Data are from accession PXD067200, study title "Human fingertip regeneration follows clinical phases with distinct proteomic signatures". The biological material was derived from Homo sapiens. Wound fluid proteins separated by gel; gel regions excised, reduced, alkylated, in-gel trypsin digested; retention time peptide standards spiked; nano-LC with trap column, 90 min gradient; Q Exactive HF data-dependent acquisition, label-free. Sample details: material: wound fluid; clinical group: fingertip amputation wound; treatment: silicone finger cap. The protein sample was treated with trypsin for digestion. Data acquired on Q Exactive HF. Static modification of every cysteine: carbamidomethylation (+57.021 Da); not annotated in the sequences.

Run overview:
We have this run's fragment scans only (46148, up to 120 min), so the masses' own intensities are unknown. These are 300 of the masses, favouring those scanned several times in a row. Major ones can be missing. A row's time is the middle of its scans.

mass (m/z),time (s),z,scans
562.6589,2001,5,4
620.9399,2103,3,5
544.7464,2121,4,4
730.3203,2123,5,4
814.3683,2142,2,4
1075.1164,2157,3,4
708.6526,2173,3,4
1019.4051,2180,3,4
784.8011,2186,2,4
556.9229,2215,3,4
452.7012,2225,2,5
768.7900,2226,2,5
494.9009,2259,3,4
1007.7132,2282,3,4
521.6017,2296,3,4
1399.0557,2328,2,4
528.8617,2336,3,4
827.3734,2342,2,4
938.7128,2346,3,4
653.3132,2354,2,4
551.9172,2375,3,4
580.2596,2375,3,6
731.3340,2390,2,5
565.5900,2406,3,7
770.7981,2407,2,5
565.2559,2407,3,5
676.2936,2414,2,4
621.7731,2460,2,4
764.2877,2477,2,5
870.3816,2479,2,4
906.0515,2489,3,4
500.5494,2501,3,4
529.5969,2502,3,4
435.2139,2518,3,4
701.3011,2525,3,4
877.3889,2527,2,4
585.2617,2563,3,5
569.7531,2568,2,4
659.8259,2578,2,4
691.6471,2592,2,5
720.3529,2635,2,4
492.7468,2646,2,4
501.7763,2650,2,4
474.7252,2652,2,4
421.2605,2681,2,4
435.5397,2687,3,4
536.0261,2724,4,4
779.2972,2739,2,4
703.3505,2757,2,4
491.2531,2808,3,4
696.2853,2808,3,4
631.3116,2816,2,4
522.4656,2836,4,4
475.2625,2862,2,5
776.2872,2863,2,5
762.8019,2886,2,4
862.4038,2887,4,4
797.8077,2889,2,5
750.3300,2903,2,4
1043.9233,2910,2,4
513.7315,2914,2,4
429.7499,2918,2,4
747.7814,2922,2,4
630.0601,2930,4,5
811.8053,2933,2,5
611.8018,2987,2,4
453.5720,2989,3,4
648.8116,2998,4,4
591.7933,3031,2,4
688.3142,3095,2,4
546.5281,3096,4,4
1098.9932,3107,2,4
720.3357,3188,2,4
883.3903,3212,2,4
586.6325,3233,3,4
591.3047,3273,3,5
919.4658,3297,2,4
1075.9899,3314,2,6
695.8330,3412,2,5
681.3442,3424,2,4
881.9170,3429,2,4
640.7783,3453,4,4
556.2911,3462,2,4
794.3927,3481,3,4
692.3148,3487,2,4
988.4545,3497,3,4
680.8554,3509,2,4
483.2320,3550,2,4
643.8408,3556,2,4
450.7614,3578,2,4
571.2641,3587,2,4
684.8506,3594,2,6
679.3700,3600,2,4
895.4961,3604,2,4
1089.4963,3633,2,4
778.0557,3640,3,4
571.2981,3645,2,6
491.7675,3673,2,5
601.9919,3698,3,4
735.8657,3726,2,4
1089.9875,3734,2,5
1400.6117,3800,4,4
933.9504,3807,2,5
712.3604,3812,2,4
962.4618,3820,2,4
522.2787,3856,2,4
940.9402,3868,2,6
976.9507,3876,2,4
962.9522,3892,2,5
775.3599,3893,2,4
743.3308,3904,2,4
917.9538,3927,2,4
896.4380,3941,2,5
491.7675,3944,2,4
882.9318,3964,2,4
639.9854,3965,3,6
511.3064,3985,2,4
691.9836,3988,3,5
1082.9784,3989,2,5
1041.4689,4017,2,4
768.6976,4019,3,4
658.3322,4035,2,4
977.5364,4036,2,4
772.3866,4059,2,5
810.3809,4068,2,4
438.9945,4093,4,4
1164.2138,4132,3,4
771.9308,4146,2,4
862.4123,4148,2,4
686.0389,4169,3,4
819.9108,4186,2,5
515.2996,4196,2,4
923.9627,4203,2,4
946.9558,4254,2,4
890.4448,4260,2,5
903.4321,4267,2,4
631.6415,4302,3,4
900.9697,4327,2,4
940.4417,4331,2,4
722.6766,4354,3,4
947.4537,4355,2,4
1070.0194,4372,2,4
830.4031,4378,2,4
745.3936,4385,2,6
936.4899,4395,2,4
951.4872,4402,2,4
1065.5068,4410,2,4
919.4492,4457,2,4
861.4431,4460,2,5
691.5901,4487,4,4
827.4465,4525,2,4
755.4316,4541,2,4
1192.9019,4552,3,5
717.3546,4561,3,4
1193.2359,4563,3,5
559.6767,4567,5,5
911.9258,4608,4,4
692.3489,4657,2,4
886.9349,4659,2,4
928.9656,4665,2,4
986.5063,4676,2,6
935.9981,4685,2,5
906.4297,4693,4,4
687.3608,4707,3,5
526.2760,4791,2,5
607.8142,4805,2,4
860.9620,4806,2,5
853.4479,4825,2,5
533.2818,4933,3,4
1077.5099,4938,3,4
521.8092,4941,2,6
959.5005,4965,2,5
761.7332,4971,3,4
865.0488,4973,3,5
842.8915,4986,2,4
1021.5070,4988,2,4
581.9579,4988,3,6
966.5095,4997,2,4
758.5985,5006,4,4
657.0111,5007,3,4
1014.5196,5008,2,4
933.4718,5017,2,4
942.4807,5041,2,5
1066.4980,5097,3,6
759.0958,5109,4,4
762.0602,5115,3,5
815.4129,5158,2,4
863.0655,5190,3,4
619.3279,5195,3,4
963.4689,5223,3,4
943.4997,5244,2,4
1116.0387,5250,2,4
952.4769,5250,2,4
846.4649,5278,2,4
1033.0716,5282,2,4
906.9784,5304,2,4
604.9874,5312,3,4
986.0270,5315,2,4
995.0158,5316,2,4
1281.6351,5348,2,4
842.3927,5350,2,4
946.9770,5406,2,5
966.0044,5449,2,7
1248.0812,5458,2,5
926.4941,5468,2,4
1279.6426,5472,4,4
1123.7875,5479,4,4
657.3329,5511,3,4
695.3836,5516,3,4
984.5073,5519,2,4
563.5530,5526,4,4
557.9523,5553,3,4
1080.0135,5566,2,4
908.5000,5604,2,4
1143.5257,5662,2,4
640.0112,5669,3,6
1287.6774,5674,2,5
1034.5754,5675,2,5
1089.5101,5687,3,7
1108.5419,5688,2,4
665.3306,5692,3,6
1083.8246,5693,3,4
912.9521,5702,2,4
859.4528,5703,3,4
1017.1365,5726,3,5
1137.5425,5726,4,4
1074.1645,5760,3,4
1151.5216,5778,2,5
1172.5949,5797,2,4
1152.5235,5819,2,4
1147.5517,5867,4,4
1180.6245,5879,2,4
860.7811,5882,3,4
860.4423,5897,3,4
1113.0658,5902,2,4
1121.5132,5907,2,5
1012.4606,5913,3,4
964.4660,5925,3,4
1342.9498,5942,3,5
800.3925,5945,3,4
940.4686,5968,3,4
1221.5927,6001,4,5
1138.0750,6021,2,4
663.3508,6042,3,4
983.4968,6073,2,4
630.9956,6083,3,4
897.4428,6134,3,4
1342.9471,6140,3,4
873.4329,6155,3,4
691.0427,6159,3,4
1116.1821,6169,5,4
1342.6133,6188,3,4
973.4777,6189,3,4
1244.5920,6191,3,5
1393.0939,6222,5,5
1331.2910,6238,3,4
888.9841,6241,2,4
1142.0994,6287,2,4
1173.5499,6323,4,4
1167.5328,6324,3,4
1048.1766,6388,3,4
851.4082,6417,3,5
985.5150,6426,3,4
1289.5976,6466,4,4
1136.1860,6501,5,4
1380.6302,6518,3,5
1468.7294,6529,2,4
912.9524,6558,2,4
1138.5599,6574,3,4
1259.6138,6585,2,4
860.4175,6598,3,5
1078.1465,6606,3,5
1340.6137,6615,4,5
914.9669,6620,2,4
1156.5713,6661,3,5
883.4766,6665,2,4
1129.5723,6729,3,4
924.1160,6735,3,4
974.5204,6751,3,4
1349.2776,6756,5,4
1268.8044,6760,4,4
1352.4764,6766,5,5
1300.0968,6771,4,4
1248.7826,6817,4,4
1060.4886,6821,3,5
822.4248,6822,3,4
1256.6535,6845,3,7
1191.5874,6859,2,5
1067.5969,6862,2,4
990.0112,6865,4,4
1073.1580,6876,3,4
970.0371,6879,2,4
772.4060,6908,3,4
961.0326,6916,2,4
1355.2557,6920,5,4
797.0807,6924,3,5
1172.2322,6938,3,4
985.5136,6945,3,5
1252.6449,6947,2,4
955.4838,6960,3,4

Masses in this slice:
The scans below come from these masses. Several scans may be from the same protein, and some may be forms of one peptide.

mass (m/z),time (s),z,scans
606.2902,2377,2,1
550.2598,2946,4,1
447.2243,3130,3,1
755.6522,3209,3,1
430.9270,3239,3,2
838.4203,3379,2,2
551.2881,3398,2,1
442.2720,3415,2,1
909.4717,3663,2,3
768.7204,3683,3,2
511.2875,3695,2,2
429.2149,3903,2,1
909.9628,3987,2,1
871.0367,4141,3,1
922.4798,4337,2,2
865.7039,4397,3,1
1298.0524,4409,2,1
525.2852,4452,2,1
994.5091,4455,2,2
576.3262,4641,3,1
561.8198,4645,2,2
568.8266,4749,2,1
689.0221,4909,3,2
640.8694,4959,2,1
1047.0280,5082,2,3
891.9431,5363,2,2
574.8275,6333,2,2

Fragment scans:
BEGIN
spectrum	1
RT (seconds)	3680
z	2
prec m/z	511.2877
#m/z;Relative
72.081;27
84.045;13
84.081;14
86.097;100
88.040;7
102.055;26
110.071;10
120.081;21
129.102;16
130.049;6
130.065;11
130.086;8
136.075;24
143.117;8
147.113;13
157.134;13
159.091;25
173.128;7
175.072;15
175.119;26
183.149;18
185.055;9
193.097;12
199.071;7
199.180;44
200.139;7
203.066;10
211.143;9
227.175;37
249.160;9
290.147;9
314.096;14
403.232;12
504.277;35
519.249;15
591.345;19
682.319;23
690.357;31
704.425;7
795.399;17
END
Leading candidate: LLISFASDR [95%]
Source protein: ATP-binding cassette sub-family C member 2 (ABCC2, Q92887)
What each peak is: 175.119 [y1]; 290.147 [y2]; 682.319 [y6]; 795.399 [y7]; 227.175 [b2]; 199.180 [a2]; 86.097 [imm. L/I]; 88.040 [imm. D]; 120.081 [imm. F]

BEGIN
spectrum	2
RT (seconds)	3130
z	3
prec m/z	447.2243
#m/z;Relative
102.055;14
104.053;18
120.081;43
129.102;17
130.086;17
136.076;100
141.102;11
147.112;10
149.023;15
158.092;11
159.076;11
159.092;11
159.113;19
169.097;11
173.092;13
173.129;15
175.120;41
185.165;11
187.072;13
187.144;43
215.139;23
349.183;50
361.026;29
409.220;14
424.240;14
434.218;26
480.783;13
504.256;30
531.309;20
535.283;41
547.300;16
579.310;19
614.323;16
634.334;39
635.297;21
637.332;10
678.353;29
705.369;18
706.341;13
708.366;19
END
Leading candidate: SRPYMASLQMR [99%]
Source protein: Myeloblastin (PRTN3, P24158)
What each peak is: 175.120 [y1]; 434.218 [y3]; 547.300 [y4]; 634.334 [y5]; 705.369 [y6]; 504.256 [b4]; 635.297 [b5]; 706.341 [b6]; 158.092 [y1-NH3]; 104.053 [imm. M]; 136.076 [imm. Y]

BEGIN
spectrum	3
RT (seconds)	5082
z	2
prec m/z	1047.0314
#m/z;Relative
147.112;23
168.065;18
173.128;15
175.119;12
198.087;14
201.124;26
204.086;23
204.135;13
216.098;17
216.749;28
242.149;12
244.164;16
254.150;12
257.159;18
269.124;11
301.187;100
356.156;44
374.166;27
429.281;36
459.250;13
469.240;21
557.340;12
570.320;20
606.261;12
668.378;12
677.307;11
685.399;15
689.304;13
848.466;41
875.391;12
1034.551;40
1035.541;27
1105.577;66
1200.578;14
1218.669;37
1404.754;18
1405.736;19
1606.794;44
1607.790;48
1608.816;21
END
Leading candidate: ASQSIS(+27.99)SWLAWYQQKPGK [45%]; ASQSISS(+27.99)WLAWYQQKPGK [45%]
Source protein: Immunoglobulin kappa variable 1-5 (IGKV1-5, P01602)
What each peak is for the first candidate: 147.112 [y1]; 204.135 [y2]; 301.187 [y3]; 429.281 [y4]; 557.340 [y5]; 685.399 [y6]; 848.466 [y7]; 1034.551 [y8]; 1105.577 [y9]; 1218.669 [y10]; 1404.754 [y11]; 1606.794 [y13]; 374.166 [b4]; 689.304 [b7]; 875.391 [b8]; 668.378 [y6-NH3]; 269.124 [b3-H2O]; 356.156 [b4-H2O]; 469.240 [b5-H2O]; 173.128 [internal-SI-CO]; 198.087 [internal-SQ-H2O]; 201.124 [internal-SI]; 216.098 [internal-SQ]; 257.159 [internal-QK]; 1607.790 [y13 13C]

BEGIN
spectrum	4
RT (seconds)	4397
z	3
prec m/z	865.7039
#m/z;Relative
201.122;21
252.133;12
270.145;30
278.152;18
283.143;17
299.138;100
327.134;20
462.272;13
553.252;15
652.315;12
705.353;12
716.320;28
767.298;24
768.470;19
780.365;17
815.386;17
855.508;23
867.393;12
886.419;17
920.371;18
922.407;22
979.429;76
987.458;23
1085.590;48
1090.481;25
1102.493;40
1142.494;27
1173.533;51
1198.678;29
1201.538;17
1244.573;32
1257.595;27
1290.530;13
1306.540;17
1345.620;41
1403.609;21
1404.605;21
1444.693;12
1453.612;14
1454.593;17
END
Leading candidate: YYSSEYHYVGGFYGGCNEALMK [90%]
Source protein: Dipeptidyl peptidase 1 (CTSC, P53634)
What each peak is: 278.152 [y2]; 462.272 [y4]; 705.353 [y6]; 922.407 [y8]; 979.429 [y9]; 1142.494 [y10]; 1403.609 [y13]; 327.134 [b2]; 1306.540 [b11]; 1453.612 [b12]; 299.138 [a2]; 1404.605 [y13 13C]
Apparently also in the isolation window: EASM(+15.99)VITESPAALQLR, 2+, precursor 866.45. Ions: 768.470 [y7]; 1085.590 [y10]; 1198.678 [y11]; 1444.693 [b14]

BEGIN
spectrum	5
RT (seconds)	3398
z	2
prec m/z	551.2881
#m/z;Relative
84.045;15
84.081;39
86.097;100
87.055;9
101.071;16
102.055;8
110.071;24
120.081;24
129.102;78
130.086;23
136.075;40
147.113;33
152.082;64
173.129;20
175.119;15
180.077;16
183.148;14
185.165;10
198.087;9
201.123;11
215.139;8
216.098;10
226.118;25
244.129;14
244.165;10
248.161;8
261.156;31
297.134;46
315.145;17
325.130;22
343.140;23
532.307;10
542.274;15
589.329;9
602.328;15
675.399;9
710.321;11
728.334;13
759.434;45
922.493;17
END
Leading candidate: EGWGLQGLNK [60%]; something unlisted [40%]
Source protein: Mitochondrial 2-oxodicarboxylate carrier (SLC25A21, Q9BQT8), if the peptide is right
What each peak is: 147.113 [y1]; 261.156 [y2]; 728.334 [b7]; 129.102 [y1-H2O]; 130.086 [y1-NH3]; 244.129 [y2-NH3]; 710.321 [b7-H2O]; 102.055 [a1]; 542.274 [p-H2O(2+)]; 84.045 [imm. E-H2O]; 84.081 [imm. K-NH3]; 86.097 [imm. L/I]; 87.055 [imm. N]; 101.071 [imm. Q]

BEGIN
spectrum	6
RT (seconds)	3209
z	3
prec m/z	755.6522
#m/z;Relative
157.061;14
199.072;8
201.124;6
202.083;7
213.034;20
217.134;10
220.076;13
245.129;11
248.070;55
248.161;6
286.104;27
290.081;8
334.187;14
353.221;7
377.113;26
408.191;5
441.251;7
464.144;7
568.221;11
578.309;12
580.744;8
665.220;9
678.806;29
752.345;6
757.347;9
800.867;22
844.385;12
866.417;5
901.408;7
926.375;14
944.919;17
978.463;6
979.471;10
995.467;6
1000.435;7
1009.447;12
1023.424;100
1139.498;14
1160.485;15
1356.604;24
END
Leading candidate: SCESNSPFPVHPGTAECCTK [99%]
Source protein: Vitamin D-binding protein (GC, P02774)
What each peak is: 248.161 [y2]; 408.191 [y3]; 568.221 [y4]; 926.375 [y8]; 1023.424 [y9]; 1160.485 [y10]; 580.744 [y10(2+)]; 1356.604 [y12]; 678.806 [y12(2+)]; 752.345 [y13(2+)]; 800.867 [y14(2+)]; 844.385 [y15(2+)]; 901.408 [y16(2+)]; 944.919 [y17(2+)]; 1009.447 [y18(2+)]; 248.070 [b2]; 377.113 [b3]; 464.144 [b4]; 665.220 [b6]; 1000.435 [y18-H2O(2+)]; 220.076 [a2]; 202.083 [internal-SN]; 217.134 [internal-PF-CO]; 245.129 [internal-PF]; 290.081 [internal-CE]; 334.187 [internal-PVH]; 441.251 [internal-PFPV]; 578.309 [internal-PFPVH]

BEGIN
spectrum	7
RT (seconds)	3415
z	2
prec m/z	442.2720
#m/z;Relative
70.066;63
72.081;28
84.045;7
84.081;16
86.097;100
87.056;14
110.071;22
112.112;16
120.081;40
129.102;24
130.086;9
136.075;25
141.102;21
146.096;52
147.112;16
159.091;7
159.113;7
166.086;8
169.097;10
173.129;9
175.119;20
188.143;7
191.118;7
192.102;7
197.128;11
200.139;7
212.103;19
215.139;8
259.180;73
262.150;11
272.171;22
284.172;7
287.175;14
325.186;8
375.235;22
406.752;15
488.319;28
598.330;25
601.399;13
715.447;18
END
Leading candidate: (+26.02)-GLQALSLR [70%]; something unlisted [30%]
Source protein: E3 ubiquitin-protein ligase RNF213 (RNF213, Q63HN8), if the peptide is right
What each peak is: 175.119 [y1]; 375.235 [y3]; 488.319 [y4]; 84.045 [b1]; 197.128 [b2]; 325.186 [b3]; 86.097 [imm. L/I]

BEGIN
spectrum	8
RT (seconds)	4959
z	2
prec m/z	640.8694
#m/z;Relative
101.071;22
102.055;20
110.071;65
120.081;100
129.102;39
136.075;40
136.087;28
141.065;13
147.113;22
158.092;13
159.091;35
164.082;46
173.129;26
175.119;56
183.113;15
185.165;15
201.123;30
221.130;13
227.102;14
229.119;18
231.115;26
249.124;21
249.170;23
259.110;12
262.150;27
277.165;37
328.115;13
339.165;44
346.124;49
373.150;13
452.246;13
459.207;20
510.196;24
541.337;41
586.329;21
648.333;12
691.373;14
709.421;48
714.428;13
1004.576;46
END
Leading candidate: none found

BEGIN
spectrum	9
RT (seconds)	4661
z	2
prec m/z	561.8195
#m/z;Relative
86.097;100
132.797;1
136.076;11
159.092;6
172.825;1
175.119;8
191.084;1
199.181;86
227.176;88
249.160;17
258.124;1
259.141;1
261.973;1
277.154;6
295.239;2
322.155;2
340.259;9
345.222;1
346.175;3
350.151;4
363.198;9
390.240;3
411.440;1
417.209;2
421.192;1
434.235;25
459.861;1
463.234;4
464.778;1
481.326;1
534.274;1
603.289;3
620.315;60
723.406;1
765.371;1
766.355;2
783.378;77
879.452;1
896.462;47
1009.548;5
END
Leading candidate: LLIYWASTR [99%]
Source protein: Immunoglobulin kappa variable 4-1 (IGKV4-1, P06312)
What each peak is: 175.119 [y1]; 363.198 [y3]; 434.235 [y4]; 620.315 [y5]; 783.378 [y6]; 896.462 [y7]; 1009.548 [y8]; 227.176 [b2]; 340.259 [b3]; 259.141 [y2-NH3]; 346.175 [y3-NH3]; 417.209 [y4-NH3]; 603.289 [y5-NH3]; 765.371 [y6-H2O]; 766.355 [y6-NH3]; 199.181 [a2]; 249.160 [internal-IY-CO]; 258.124 [internal-WA]; 277.154 [internal-IY]; 322.155 [internal-YW-CO]; 350.151 [internal-YW]; 390.240 [internal-LIY]; 463.234 [internal-IYW]; 534.274 [internal-IYWA]; 86.097 [imm. L/I]; 136.076 [imm. Y]; 159.092 [imm. W]

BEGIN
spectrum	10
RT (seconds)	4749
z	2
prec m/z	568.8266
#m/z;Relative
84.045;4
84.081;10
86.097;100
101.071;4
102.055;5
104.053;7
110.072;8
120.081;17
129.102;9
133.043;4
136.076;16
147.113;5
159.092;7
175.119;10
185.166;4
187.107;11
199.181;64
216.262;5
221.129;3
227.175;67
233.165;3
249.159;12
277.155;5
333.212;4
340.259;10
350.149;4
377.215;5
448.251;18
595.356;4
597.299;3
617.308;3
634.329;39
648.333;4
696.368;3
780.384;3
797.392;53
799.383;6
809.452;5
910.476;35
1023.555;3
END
Leading candidate: LLIYWASTR(+14.02) [40%]; something unlisted [60%]
Source protein: Immunoglobulin kappa variable 4-1 (IGKV4-1, P06312), if the peptide is right
What each peak is: 377.215 [y3]; 448.251 [y4]; 634.329 [y5]; 797.392 [y6]; 910.476 [y7]; 1023.555 [y8]; 227.175 [b2]; 340.259 [b3]; 617.308 [y5-NH3]; 199.181 [a2]; 249.159 [internal-IY-CO]; 277.155 [internal-IY]; 350.149 [internal-YW]; 86.097 [imm. L/I]; 136.076 [imm. Y]; 159.092 [imm. W]

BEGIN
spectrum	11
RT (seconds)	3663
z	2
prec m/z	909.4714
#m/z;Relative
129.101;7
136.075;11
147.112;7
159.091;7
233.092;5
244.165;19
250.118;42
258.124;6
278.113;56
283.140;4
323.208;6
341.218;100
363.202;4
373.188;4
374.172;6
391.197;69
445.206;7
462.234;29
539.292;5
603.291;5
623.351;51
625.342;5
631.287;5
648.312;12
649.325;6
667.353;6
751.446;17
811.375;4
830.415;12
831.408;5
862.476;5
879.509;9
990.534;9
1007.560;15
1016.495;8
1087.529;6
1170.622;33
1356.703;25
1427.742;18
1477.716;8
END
Leading candidate: NYLAWYQQKPGQPPK [99%]
Source protein: Immunoglobulin kappa variable 4-1 (IGKV4-1, P06312)
What each peak is: 147.112 [y1]; 244.165 [y2]; 341.218 [y3]; 623.351 [y6]; 751.446 [y7]; 879.509 [y8]; 1007.560 [y9]; 1170.622 [y10]; 1356.703 [y11]; 1427.742 [y12]; 278.113 [b2]; 391.197 [b3]; 462.234 [b4]; 648.312 [b5]; 811.375 [b6]; 1477.716 [b12]; 129.101 [y1-H2O]; 323.208 [y3-H2O]; 862.476 [y8-NH3]; 990.534 [y9-NH3]; 373.188 [b3-H2O]; 374.172 [b3-NH3]; 445.206 [b4-NH3]; 631.287 [b5-NH3]; 250.118 [a2]; 363.202 [a3]; 258.124 [internal-AW]; 283.140 [internal-PGQ]; 136.075 [imm. Y]; 159.091 [imm. W]

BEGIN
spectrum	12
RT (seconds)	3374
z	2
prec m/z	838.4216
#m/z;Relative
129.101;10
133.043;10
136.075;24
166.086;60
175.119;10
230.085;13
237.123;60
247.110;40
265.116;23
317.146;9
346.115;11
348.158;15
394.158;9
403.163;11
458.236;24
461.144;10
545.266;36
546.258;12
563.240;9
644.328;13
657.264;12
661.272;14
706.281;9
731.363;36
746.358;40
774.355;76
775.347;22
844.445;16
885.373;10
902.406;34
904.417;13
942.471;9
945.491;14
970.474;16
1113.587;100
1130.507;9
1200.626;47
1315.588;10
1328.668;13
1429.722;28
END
Leading candidate: VM(+15.99)TQSPATLSVSPGER [99%]
Source protein: Immunoglobulin kappa variable 3D-15 (IGKV3D-15, A0A087WSY6) (or a close relative)
What each peak is: 175.119 [y1]; 458.236 [y4]; 545.266 [y5]; 644.328 [y6]; 731.363 [y7]; 844.445 [y8]; 945.491 [y9]; 1113.587 [y11]; 1200.626 [y12]; 1328.668 [y13]; 1429.722 [y14]; 247.110 [b2]; 348.158 [b3]; 563.240 [b5]; 317.146 [internal-TQS]

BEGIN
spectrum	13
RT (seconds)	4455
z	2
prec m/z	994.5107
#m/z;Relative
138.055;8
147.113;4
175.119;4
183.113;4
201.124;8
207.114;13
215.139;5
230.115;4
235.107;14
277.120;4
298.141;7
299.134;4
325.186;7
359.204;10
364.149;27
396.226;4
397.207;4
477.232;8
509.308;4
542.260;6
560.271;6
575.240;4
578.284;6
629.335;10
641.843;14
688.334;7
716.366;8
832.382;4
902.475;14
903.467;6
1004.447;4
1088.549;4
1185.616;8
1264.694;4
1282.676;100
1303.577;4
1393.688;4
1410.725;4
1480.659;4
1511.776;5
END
Leading candidate: EAYLTQLM(+15.99)IIKNS(+27.99)TYR [20%]; EAYLTQLM(+15.99)IIKNST(+27.99)YR [15%]; something unlisted [65%]
Source protein: Immunoglobulin alpha Fc receptor (FCAR, P24071), if the peptide is right
What each peak is for the first candidate: 175.119 [y1]; 1282.676 [y10]; 641.843 [y10(2+)]; 1410.725 [y11]; 1511.776 [y12]; 364.149 [b3]; 477.232 [b4]; 578.284 [b5]; 1393.688 [y11-NH3]; 560.271 [b5-H2O]; 688.334 [b6-H2O]; 207.114 [internal-AY-CO]; 215.139 [internal-LT]; 230.115 [internal-TQ]; 235.107 [internal-AY]

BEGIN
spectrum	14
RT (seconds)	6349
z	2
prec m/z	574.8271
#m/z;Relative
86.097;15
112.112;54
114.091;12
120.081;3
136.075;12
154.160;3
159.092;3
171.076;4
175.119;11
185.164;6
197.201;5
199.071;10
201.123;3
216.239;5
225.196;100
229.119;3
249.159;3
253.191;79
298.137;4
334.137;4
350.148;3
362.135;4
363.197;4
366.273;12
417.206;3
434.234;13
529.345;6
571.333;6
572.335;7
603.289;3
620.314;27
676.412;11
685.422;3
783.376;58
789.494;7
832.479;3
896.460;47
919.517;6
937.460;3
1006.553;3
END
Relative to scan 9, this peptide measures about 26.02 Da heavier. The peaks in common include scan 9's y1, y3, y4, y5, y6 and y7. Moved by the same mass: scan 9's b2 to 253.191, b3 to 366.273.
Leading candidate: (+26.02)-LLIYWASTR [85%]; something unlisted [15%]
Source protein: Immunoglobulin kappa variable 4-1 (IGKV4-1, P06312)
What each peak is: 175.119 [y1]; 363.197 [y3]; 434.234 [y4]; 620.314 [y5]; 783.376 [y6]; 896.460 [y7]; 253.191 [b2]; 366.273 [b3]; 417.206 [y4-NH3]; 603.289 [y5-NH3]; 112.112 [a1]; 225.196 [a2]; 350.148 [internal-YW]; 86.097 [imm. L/I]; 136.075 [imm. Y]; 159.092 [imm. W]

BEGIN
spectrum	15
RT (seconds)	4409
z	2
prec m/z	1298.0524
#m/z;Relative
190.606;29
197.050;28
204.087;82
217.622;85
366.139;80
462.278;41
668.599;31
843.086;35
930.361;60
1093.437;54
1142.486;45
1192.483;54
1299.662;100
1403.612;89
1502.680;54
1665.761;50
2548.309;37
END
The same neutral mass as scan 4, in a different charge state and at about the same time. Recurring here: scan 4's y4, y10 and y13.
Leading candidate: YYSSEYHYVGGFYGGCNEALMK [60%]; something unlisted [40%]
Source protein: Dipeptidyl peptidase 1 (CTSC, P53634), if the peptide is right
What each peak is: 462.278 [y4]; 1142.486 [y10]; 1403.612 [y13]; 1502.680 [y14]; 1665.761 [y15]; 930.361 [b7]; 1093.437 [b8]; 1192.483 [b9]

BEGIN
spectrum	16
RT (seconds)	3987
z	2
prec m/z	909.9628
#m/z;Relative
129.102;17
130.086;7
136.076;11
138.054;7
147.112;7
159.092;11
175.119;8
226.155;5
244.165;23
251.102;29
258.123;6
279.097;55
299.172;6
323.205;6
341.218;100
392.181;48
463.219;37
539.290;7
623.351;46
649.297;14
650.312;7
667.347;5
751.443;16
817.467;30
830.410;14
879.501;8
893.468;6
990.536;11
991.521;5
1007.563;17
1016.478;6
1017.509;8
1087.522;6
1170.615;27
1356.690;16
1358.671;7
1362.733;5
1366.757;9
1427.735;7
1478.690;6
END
Against scan 11, the neutral mass is about 0.98 Da heavier. Shared peaks include scan 11's y3, y6, y7, y8, y9, y10, y11 and y12. Moved by the same mass: that scan's b2 to 279.097, b3 to 392.181, b4 to 463.219, b5 to 649.297, b12 to 1478.690.
Leading candidate: N(+0.98)YLAWYQQKPGQPPK [95%]
Source protein: Immunoglobulin kappa variable 4-1 (IGKV4-1, P06312)
What each peak is: 147.112 [y1]; 244.165 [y2]; 341.218 [y3]; 623.351 [y6]; 751.443 [y7]; 879.501 [y8]; 1007.563 [y9]; 1170.615 [y10]; 1356.690 [y11]; 1427.735 [y12]; 279.097 [b2]; 392.181 [b3]; 463.219 [b4]; 649.297 [b5]; 1478.690 [b12]; 129.102 [y1-H2O]; 130.086 [y1-NH3]; 226.155 [y2-H2O]; 323.205 [y3-H2O]; 990.536 [y9-NH3]; 251.102 [a2]; 258.123 [internal-AW]; 136.076 [imm. Y]; 159.092 [imm. W]

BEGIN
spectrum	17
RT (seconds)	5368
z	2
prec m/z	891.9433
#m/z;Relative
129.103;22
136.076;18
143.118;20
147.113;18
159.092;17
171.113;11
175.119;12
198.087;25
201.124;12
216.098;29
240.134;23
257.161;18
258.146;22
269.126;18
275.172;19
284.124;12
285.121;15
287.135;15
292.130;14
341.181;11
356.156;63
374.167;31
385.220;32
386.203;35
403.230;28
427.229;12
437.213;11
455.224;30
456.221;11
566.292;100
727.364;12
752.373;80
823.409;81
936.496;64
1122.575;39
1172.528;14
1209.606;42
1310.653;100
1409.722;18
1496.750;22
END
Leading candidate: ASQSISSWLAWYQQK [99%]
Source protein: Immunoglobulin kappa variable 1-5 (IGKV1-5, P01602)
What each peak is: 147.113 [y1]; 275.172 [y2]; 403.230 [y3]; 566.292 [y4]; 752.373 [y5]; 823.409 [y6]; 936.496 [y7]; 1122.575 [y8]; 1209.606 [y9]; 1409.722 [y11]; 1496.750 [y12]; 287.135 [b3]; 374.167 [b4]; 129.103 [y1-H2O]; 257.161 [y2-H2O]; 258.146 [y2-NH3]; 385.220 [y3-H2O]; 386.203 [y3-NH3]; 269.126 [b3-H2O]; 356.156 [b4-H2O]; 198.087 [internal-SQ-H2O]; 201.124 [internal-SI]; 216.098 [internal-SQ]; 292.130 [internal-YQ]; 136.076 [imm. Y]; 159.092 [imm. W]

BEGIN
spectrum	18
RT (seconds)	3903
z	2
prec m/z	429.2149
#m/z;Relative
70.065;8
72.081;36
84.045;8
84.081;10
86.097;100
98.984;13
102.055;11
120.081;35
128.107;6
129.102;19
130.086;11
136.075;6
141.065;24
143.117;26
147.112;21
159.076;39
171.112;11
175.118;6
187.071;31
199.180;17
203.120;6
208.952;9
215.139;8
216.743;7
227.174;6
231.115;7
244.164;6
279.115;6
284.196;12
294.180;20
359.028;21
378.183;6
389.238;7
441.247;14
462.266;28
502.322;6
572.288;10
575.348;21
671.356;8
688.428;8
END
Leading candidate: GEVMFFK [99%]
Source protein: Interstitial collagenase (MMP1, P03956)
What each peak is: 147.112 [y1]; 294.180 [y2]; 441.247 [y3]; 572.288 [y4]; 671.356 [y5]; 187.071 [b2]; 129.102 [y1-H2O]; 130.086 [y1-NH3]; 159.076 [a2]; 378.183 [internal-VMF]; 72.081 [imm. V]; 84.045 [imm. E-H2O]; 84.081 [imm. K-NH3]; 102.055 [imm. E]; 120.081 [imm. F]

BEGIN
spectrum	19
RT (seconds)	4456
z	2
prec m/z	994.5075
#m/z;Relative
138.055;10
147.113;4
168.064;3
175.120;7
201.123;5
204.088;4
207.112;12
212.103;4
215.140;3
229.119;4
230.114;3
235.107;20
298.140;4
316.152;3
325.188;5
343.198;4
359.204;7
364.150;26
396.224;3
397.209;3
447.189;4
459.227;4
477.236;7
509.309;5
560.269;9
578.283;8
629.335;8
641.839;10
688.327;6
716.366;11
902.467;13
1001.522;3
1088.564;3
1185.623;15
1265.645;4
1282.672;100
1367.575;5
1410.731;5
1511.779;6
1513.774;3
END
Leading candidate: EAYLTQLM(+15.99)IIKNS(+27.99)TYR [20%]; EAYLTQLM(+15.99)IIKNST(+27.99)YR [10%]; something unlisted [70%]
Source protein: Immunoglobulin alpha Fc receptor (FCAR, P24071), if the peptide is right
What each peak is for the first candidate: 175.120 [y1]; 1282.672 [y10]; 641.839 [y10(2+)]; 1410.731 [y11]; 1511.779 [y12]; 364.150 [b3]; 477.236 [b4]; 578.283 [b5]; 1265.645 [y10-NH3]; 459.227 [b4-H2O]; 560.269 [b5-H2O]; 688.327 [b6-H2O]; 207.112 [internal-AY-CO]; 212.103 [internal-TQ-H2O]; 215.140 [internal-LT]; 230.114 [internal-TQ]; 235.107 [internal-AY]; 325.188 [internal-LTQ-H2O]; 343.198 [internal-LTQ]

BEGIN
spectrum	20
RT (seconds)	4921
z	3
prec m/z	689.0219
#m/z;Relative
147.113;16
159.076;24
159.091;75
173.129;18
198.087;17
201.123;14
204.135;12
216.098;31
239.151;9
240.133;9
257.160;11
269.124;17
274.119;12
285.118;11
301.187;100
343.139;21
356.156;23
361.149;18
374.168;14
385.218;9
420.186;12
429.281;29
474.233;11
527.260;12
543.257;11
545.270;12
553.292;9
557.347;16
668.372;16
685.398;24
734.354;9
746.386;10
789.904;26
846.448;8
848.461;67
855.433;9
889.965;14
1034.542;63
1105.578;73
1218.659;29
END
Compared with scan 17, this peptide measures about 282.17 Da heavier. Shared peaks include that scan's b4 and y1. Shifted by that mass: that scan's y3 to 685.398 (y6 here), y4 to 848.461 (y7 here), y5 to 1034.542 (y8 here), y6 to 1105.578 (y9 here), y7 to 1218.659 (y10 here).
Leading candidate: ASQSISSWLAWYQQKPGK [99%]
Source protein: Immunoglobulin kappa variable 1-5 (IGKV1-5, P01602)
What each peak is: 147.113 [y1]; 204.135 [y2]; 301.187 [y3]; 429.281 [y4]; 685.398 [y6]; 848.461 [y7]; 1034.542 [y8]; 1105.578 [y9]; 553.292 [y9(2+)]; 1218.659 [y10]; 746.386 [y12(2+)]; 789.904 [y13(2+)]; 846.448 [y14(2+)]; 889.965 [y15(2+)]; 159.076 [b2]; 374.168 [b4]; 668.372 [y6-NH3]; 269.124 [b3-H2O]; 356.156 [b4-H2O]; 173.129 [internal-SI-CO]; 198.087 [internal-SQ-H2O]; 201.123 [internal-SI]; 216.098 [internal-SQ]; 257.160 [internal-QK]; 274.119 [internal-SW]; 343.139 [internal-SSW-H2O]; 361.149 [internal-SSW]; 385.218 [internal-QQK]; 420.186 [internal-YQQ]; 474.233 [internal-ISSW]; 159.091 [imm. W]

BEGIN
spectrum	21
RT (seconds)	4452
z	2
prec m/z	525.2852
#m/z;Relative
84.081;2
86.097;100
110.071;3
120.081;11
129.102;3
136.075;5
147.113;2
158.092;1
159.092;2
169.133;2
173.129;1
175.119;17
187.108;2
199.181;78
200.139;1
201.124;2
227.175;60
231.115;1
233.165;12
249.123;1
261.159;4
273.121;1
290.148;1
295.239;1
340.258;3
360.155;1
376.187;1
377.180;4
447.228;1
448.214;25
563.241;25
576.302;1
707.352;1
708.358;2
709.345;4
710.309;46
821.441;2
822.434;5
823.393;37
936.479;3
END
Compared with scan 1, this peptide measures about 28.00 Da heavier. Shared peaks include that scan's b2, y1 and y2. Shifted by that mass: that scan's y6 to 710.309, y7 to 823.393.
Leading candidate: LLIS(+27.99)FASDR [85%]; something unlisted [15%]
Source protein: ATP-binding cassette sub-family C member 2 (ABCC2, Q92887)
What each peak is: 175.119 [y1]; 290.148 [y2]; 377.180 [y3]; 448.214 [y4]; 710.309 [y6]; 823.393 [y7]; 936.479 [y8]; 227.175 [b2]; 340.258 [b3]; 158.092 [y1-NH3]; 273.121 [y2-NH3]; 360.155 [y3-NH3]; 199.181 [a2]; 376.187 [internal-IS(+27.99)F]; 86.097 [imm. L/I]; 120.081 [imm. F]

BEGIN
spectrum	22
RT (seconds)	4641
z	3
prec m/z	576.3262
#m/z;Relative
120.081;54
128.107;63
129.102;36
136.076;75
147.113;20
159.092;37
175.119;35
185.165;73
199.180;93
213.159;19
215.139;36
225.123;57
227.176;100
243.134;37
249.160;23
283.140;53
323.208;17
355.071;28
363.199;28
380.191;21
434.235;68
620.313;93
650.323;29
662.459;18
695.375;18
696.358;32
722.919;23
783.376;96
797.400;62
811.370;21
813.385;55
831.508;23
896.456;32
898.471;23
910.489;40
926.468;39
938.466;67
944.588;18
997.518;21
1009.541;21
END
Against scan 9, the neutral mass is about 604.33 Da heavier. The peaks in common include scan 9's y1, y3, y4, y5, y6, y7 and y8. Shifted by that mass: scan 9's b2 to 831.508 (b8 here), b3 to 944.588 (b9 here).
Leading candidate: PGQPPKLLIYWASTR [99%]
Source protein: Immunoglobulin kappa variable 4-1 (IGKV4-1, P06312)
What each peak is: 175.119 [y1]; 363.199 [y3]; 434.235 [y4]; 620.313 [y5]; 783.376 [y6]; 896.456 [y7]; 1009.541 [y8]; 722.919 [y12(2+)]; 283.140 [b3]; 380.191 [b4]; 831.508 [b8]; 944.588 [b9]; 323.208 [internal-PPK]; 662.459 [internal-PPKLLI]; 136.076 [imm. Y]; 159.092 [imm. W]

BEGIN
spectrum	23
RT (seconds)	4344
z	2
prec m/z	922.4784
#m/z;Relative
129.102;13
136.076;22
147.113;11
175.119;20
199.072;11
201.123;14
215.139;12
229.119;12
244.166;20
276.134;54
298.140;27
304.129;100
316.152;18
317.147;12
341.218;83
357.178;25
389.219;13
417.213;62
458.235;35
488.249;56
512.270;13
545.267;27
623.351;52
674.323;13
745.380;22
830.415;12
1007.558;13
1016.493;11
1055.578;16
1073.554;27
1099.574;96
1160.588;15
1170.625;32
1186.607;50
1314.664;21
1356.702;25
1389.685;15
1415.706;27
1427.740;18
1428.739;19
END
Compared with scan 11, the neutral mass is about 26.01 Da heavier. The peaks in common include that scan's y1, y2, y3, y6, y9, y10, y11 and y12. Shifted by that mass: scan 11's b2 to 304.129, b3 to 417.213, b4 to 488.249, b5 to 674.323.
Leading candidate: (+26.02)-NYLAWYQQKPGQPPK [85%]; something unlisted [15%]
Source protein: Immunoglobulin kappa variable 4-1 (IGKV4-1, P06312)
What each peak is: 147.113 [y1]; 244.166 [y2]; 341.218 [y3]; 623.351 [y6]; 1007.558 [y9]; 1170.625 [y10]; 1356.702 [y11]; 1427.740 [y12]; 304.129 [b2]; 417.213 [b3]; 488.249 [b4]; 674.323 [b5]; 129.102 [y1-H2O]; 276.134 [a2]; 389.219 [a3]; 136.076 [imm. Y]; 1428.739 [y12 13C]

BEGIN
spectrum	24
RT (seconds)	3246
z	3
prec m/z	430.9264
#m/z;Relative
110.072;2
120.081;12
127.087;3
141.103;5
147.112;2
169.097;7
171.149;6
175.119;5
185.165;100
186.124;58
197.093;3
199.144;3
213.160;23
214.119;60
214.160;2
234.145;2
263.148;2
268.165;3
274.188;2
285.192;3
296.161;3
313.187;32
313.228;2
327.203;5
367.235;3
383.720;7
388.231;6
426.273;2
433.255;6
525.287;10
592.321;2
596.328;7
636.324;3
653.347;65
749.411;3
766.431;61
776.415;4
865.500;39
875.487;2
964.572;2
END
Leading candidate: LVNVVLGAHNVR [99%]
Source protein: Myeloblastin (PRTN3, P24158)
What each peak is: 175.119 [y1]; 274.188 [y2]; 388.231 [y3]; 525.287 [y4]; 263.148 [y4(2+)]; 596.328 [y5]; 653.347 [y6]; 766.431 [y7]; 383.720 [y7(2+)]; 865.500 [y8]; 433.255 [y8(2+)]; 964.572 [y9]; 213.160 [b2]; 327.203 [b3]; 426.273 [b4]; 636.324 [y6-NH3]; 749.411 [y7-NH3]; 185.165 [a2]; 171.149 [internal-VV-CO]; 186.124 [internal-VN-CO]; 199.144 [internal-VV]; 214.119 [internal-VN]; 313.187 [internal-VNV]; 110.072 [imm. H]

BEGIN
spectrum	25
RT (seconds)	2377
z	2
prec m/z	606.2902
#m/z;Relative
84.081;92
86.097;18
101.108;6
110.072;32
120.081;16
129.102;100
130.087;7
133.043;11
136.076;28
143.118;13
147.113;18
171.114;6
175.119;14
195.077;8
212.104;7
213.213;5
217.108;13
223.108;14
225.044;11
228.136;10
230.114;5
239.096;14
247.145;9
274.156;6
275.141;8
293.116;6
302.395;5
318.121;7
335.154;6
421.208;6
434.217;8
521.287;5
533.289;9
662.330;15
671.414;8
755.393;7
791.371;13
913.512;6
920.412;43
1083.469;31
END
Leading candidate: KYEEEVVCR [99%]
Source protein: Keratin, type II cuticular Hb4 (KRT84, Q9NSB2) (or a close relative)
What each peak is: 175.119 [y1]; 335.154 [y2]; 434.217 [y3]; 533.289 [y4]; 662.330 [y5]; 791.371 [y6]; 920.412 [y7]; 1083.469 [y8]; 421.208 [b3]; 318.121 [y2-NH3]; 274.156 [b2-H2O]; 275.141 [b2-NH3]; 101.108 [a1]; 84.081 [imm. K-NH3]; 133.043 [imm. C(cam)]; 136.076 [imm. Y]

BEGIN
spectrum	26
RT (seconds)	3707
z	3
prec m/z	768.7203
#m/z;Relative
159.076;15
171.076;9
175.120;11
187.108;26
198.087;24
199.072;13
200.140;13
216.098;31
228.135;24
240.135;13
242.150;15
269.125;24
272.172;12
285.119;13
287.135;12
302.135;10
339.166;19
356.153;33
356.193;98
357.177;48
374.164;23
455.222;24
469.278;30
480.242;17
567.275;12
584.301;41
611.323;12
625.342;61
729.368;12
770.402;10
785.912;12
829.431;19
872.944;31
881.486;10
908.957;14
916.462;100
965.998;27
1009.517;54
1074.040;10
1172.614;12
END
Leading candidate: ASQSVSSN(+0.98)LAWYQQKPGQAPR [95%]
Source protein: Immunoglobulin kappa variable 3D-15 (IGKV3D-15, A0A087WSY6) (or a close relative)
What each peak is: 175.120 [y1]; 272.172 [y2]; 625.342 [y6]; 881.486 [y8]; 1172.614 [y10]; 829.431 [y14(2+)]; 872.944 [y15(2+)]; 916.462 [y16(2+)]; 965.998 [y17(2+)]; 1009.517 [y18(2+)]; 159.076 [b2]; 287.135 [b3]; 374.164 [b4]; 269.125 [b3-H2O]; 356.153 [b4-H2O]; 455.222 [b5-H2O]; 187.108 [internal-SV]; 198.087 [internal-SQ-H2O]; 216.098 [internal-SQ]

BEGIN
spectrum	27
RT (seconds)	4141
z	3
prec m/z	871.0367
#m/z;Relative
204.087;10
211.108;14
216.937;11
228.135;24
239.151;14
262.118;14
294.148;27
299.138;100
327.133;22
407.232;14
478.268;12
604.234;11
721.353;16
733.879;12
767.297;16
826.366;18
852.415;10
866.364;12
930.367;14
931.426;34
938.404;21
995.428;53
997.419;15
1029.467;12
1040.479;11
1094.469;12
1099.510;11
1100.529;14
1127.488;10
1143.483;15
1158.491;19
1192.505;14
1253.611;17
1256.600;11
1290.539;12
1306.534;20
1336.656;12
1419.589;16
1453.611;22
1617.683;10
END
Against scan 4, this peptide measures about 16.00 Da heavier. The peaks in common include scan 4's b2, b11 and b12. Shifted by that mass: scan 4's y2 to 294.148, y4 to 478.268, y6 to 721.353, y8 to 938.404, y9 to 995.428.
Leading candidate: YYSSEYHYVGGFYGGCNEALM(+15.99)K [99%]
Source protein: Dipeptidyl peptidase 1 (CTSC, P53634)
What each peak is: 294.148 [y2]; 407.232 [y3]; 478.268 [y4]; 721.353 [y6]; 938.404 [y8]; 995.428 [y9]; 1158.491 [y10]; 1419.589 [y13]; 327.133 [b2]; 930.367 [b7]; 1192.505 [b9]; 1306.534 [b11]; 1453.611 [b12]; 931.426 [y9-CH4SO]; 299.138 [a2]; 262.118 [internal-GGF]

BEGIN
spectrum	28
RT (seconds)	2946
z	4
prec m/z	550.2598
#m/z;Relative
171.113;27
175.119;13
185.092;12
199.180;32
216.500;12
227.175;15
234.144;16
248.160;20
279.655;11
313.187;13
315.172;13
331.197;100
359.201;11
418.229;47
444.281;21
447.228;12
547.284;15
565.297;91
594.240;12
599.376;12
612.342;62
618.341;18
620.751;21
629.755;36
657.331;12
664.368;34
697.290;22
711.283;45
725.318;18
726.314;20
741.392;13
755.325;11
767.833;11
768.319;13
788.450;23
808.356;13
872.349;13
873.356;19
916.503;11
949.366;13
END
Leading candidate: SEEHEEAHHTAYLVFSPSK [99%]
Source protein: Alpha-2-macroglobulin (A2M, P01023)
What each peak is: 234.144 [y2]; 331.197 [y3]; 418.229 [y4]; 565.297 [y5]; 664.368 [y6]; 949.366 [b8]; 594.240 [b10(2+)]; 629.755 [b11(2+)]; 711.283 [b12(2+)]; 767.833 [b13(2+)]; 313.187 [y3-H2O]; 547.284 [y5-H2O]; 620.751 [b11-H2O(2+)]; 808.356 [b14-H2O(2+)]; 185.092 [internal-SP]

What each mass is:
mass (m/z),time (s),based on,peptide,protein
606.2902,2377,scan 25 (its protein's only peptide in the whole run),KYEEEVVCR,KRT84 (or a close relative) (rests on one peptide)
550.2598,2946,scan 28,SEEHEEAHHTAYLVFSPSK,A2M
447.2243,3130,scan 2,SRPYMASLQMR,PRTN3
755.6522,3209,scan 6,SCESNSPFPVHPGTAECCTK,GC
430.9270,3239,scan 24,LVNVVLGAHNVR,PRTN3
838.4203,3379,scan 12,VM(+15.99)TQSPATLSVSPGER,IGKV3D-15 (or a close relative)
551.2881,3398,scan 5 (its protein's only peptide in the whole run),EGWGLQGLNK (uncertain),"SLC25A21, if the peptide is right (rests on one peptide)"
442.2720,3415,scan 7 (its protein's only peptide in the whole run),(+26.02)-GLQALSLR (uncertain),"RNF213, if the peptide is right (rests on one peptide)"
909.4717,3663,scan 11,NYLAWYQQKPGQPPK,IGKV4-1
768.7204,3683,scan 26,ASQSVSSN(+0.98)LAWYQQKPGQAPR,IGKV3D-15 (or a close relative)
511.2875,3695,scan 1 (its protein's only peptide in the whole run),LLISFASDR,ABCC2 (rests on one peptide)
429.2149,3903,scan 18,GEVMFFK,MMP1
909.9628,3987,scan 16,N(+0.98)YLAWYQQKPGQPPK,IGKV4-1
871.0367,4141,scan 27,YYSSEYHYVGGFYGGCNEALM(+15.99)K,CTSC
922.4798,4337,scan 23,(+26.02)-NYLAWYQQKPGQPPK,IGKV4-1
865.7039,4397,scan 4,YYSSEYHYVGGFYGGCNEALMK,CTSC
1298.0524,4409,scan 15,YYSSEYHYVGGFYGGCNEALMK (uncertain),"CTSC, if the peptide is right"
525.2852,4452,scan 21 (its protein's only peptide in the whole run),LLIS(+27.99)FASDR,ABCC2 (rests on one peptide)
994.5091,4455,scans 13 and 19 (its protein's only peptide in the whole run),EAYLTQLM(+15.99)IIKNS(+27.99)TYR (only a guess),"FCAR, if the peptide is right (rests on one peptide)"
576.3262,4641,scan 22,PGQPPKLLIYWASTR,IGKV4-1
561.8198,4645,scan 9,LLIYWASTR,IGKV4-1
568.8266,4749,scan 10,LLIYWASTR(+14.02) (only a guess),"IGKV4-1, if the peptide is right"
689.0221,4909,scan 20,ASQSISSWLAWYQQKPGK,IGKV1-5
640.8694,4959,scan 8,not assigned,-
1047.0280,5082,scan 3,ASQSIS(+27.99)SWLAWYQQKPGK (site uncertain),IGKV1-5
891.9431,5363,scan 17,ASQSISSWLAWYQQK,IGKV1-5
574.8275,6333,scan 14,(+26.02)-LLIYWASTR,IGKV4-1

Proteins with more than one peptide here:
- Scans 2 and 24: 2 peptides of Myeloblastin (PRTN3, P24158). These scans cover residues 38-48 and 80-91 of its 256 residues.
- Scans 3, 17 and 20: 2 peptides of Immunoglobulin kappa variable 1-5 (IGKV1-5, P01602). These scans cover residues 47-64 of its 117 residues.
- Scans 9, 11, 14, 16, 22 and 23: 3 peptides of Immunoglobulin kappa variable 4-1 (IGKV4-1, P06312). These scans cover residues 57-80 of its 121 residues. Scan 10 may belong here too.
- Scans 12 and 26: 2 peptides of Immunoglobulin kappa variable 3D-15 (IGKV3D-15, A0A087WSY6). These scans cover residues 23-38 and 45-65 of its 115 residues. Each could also come from a close relative.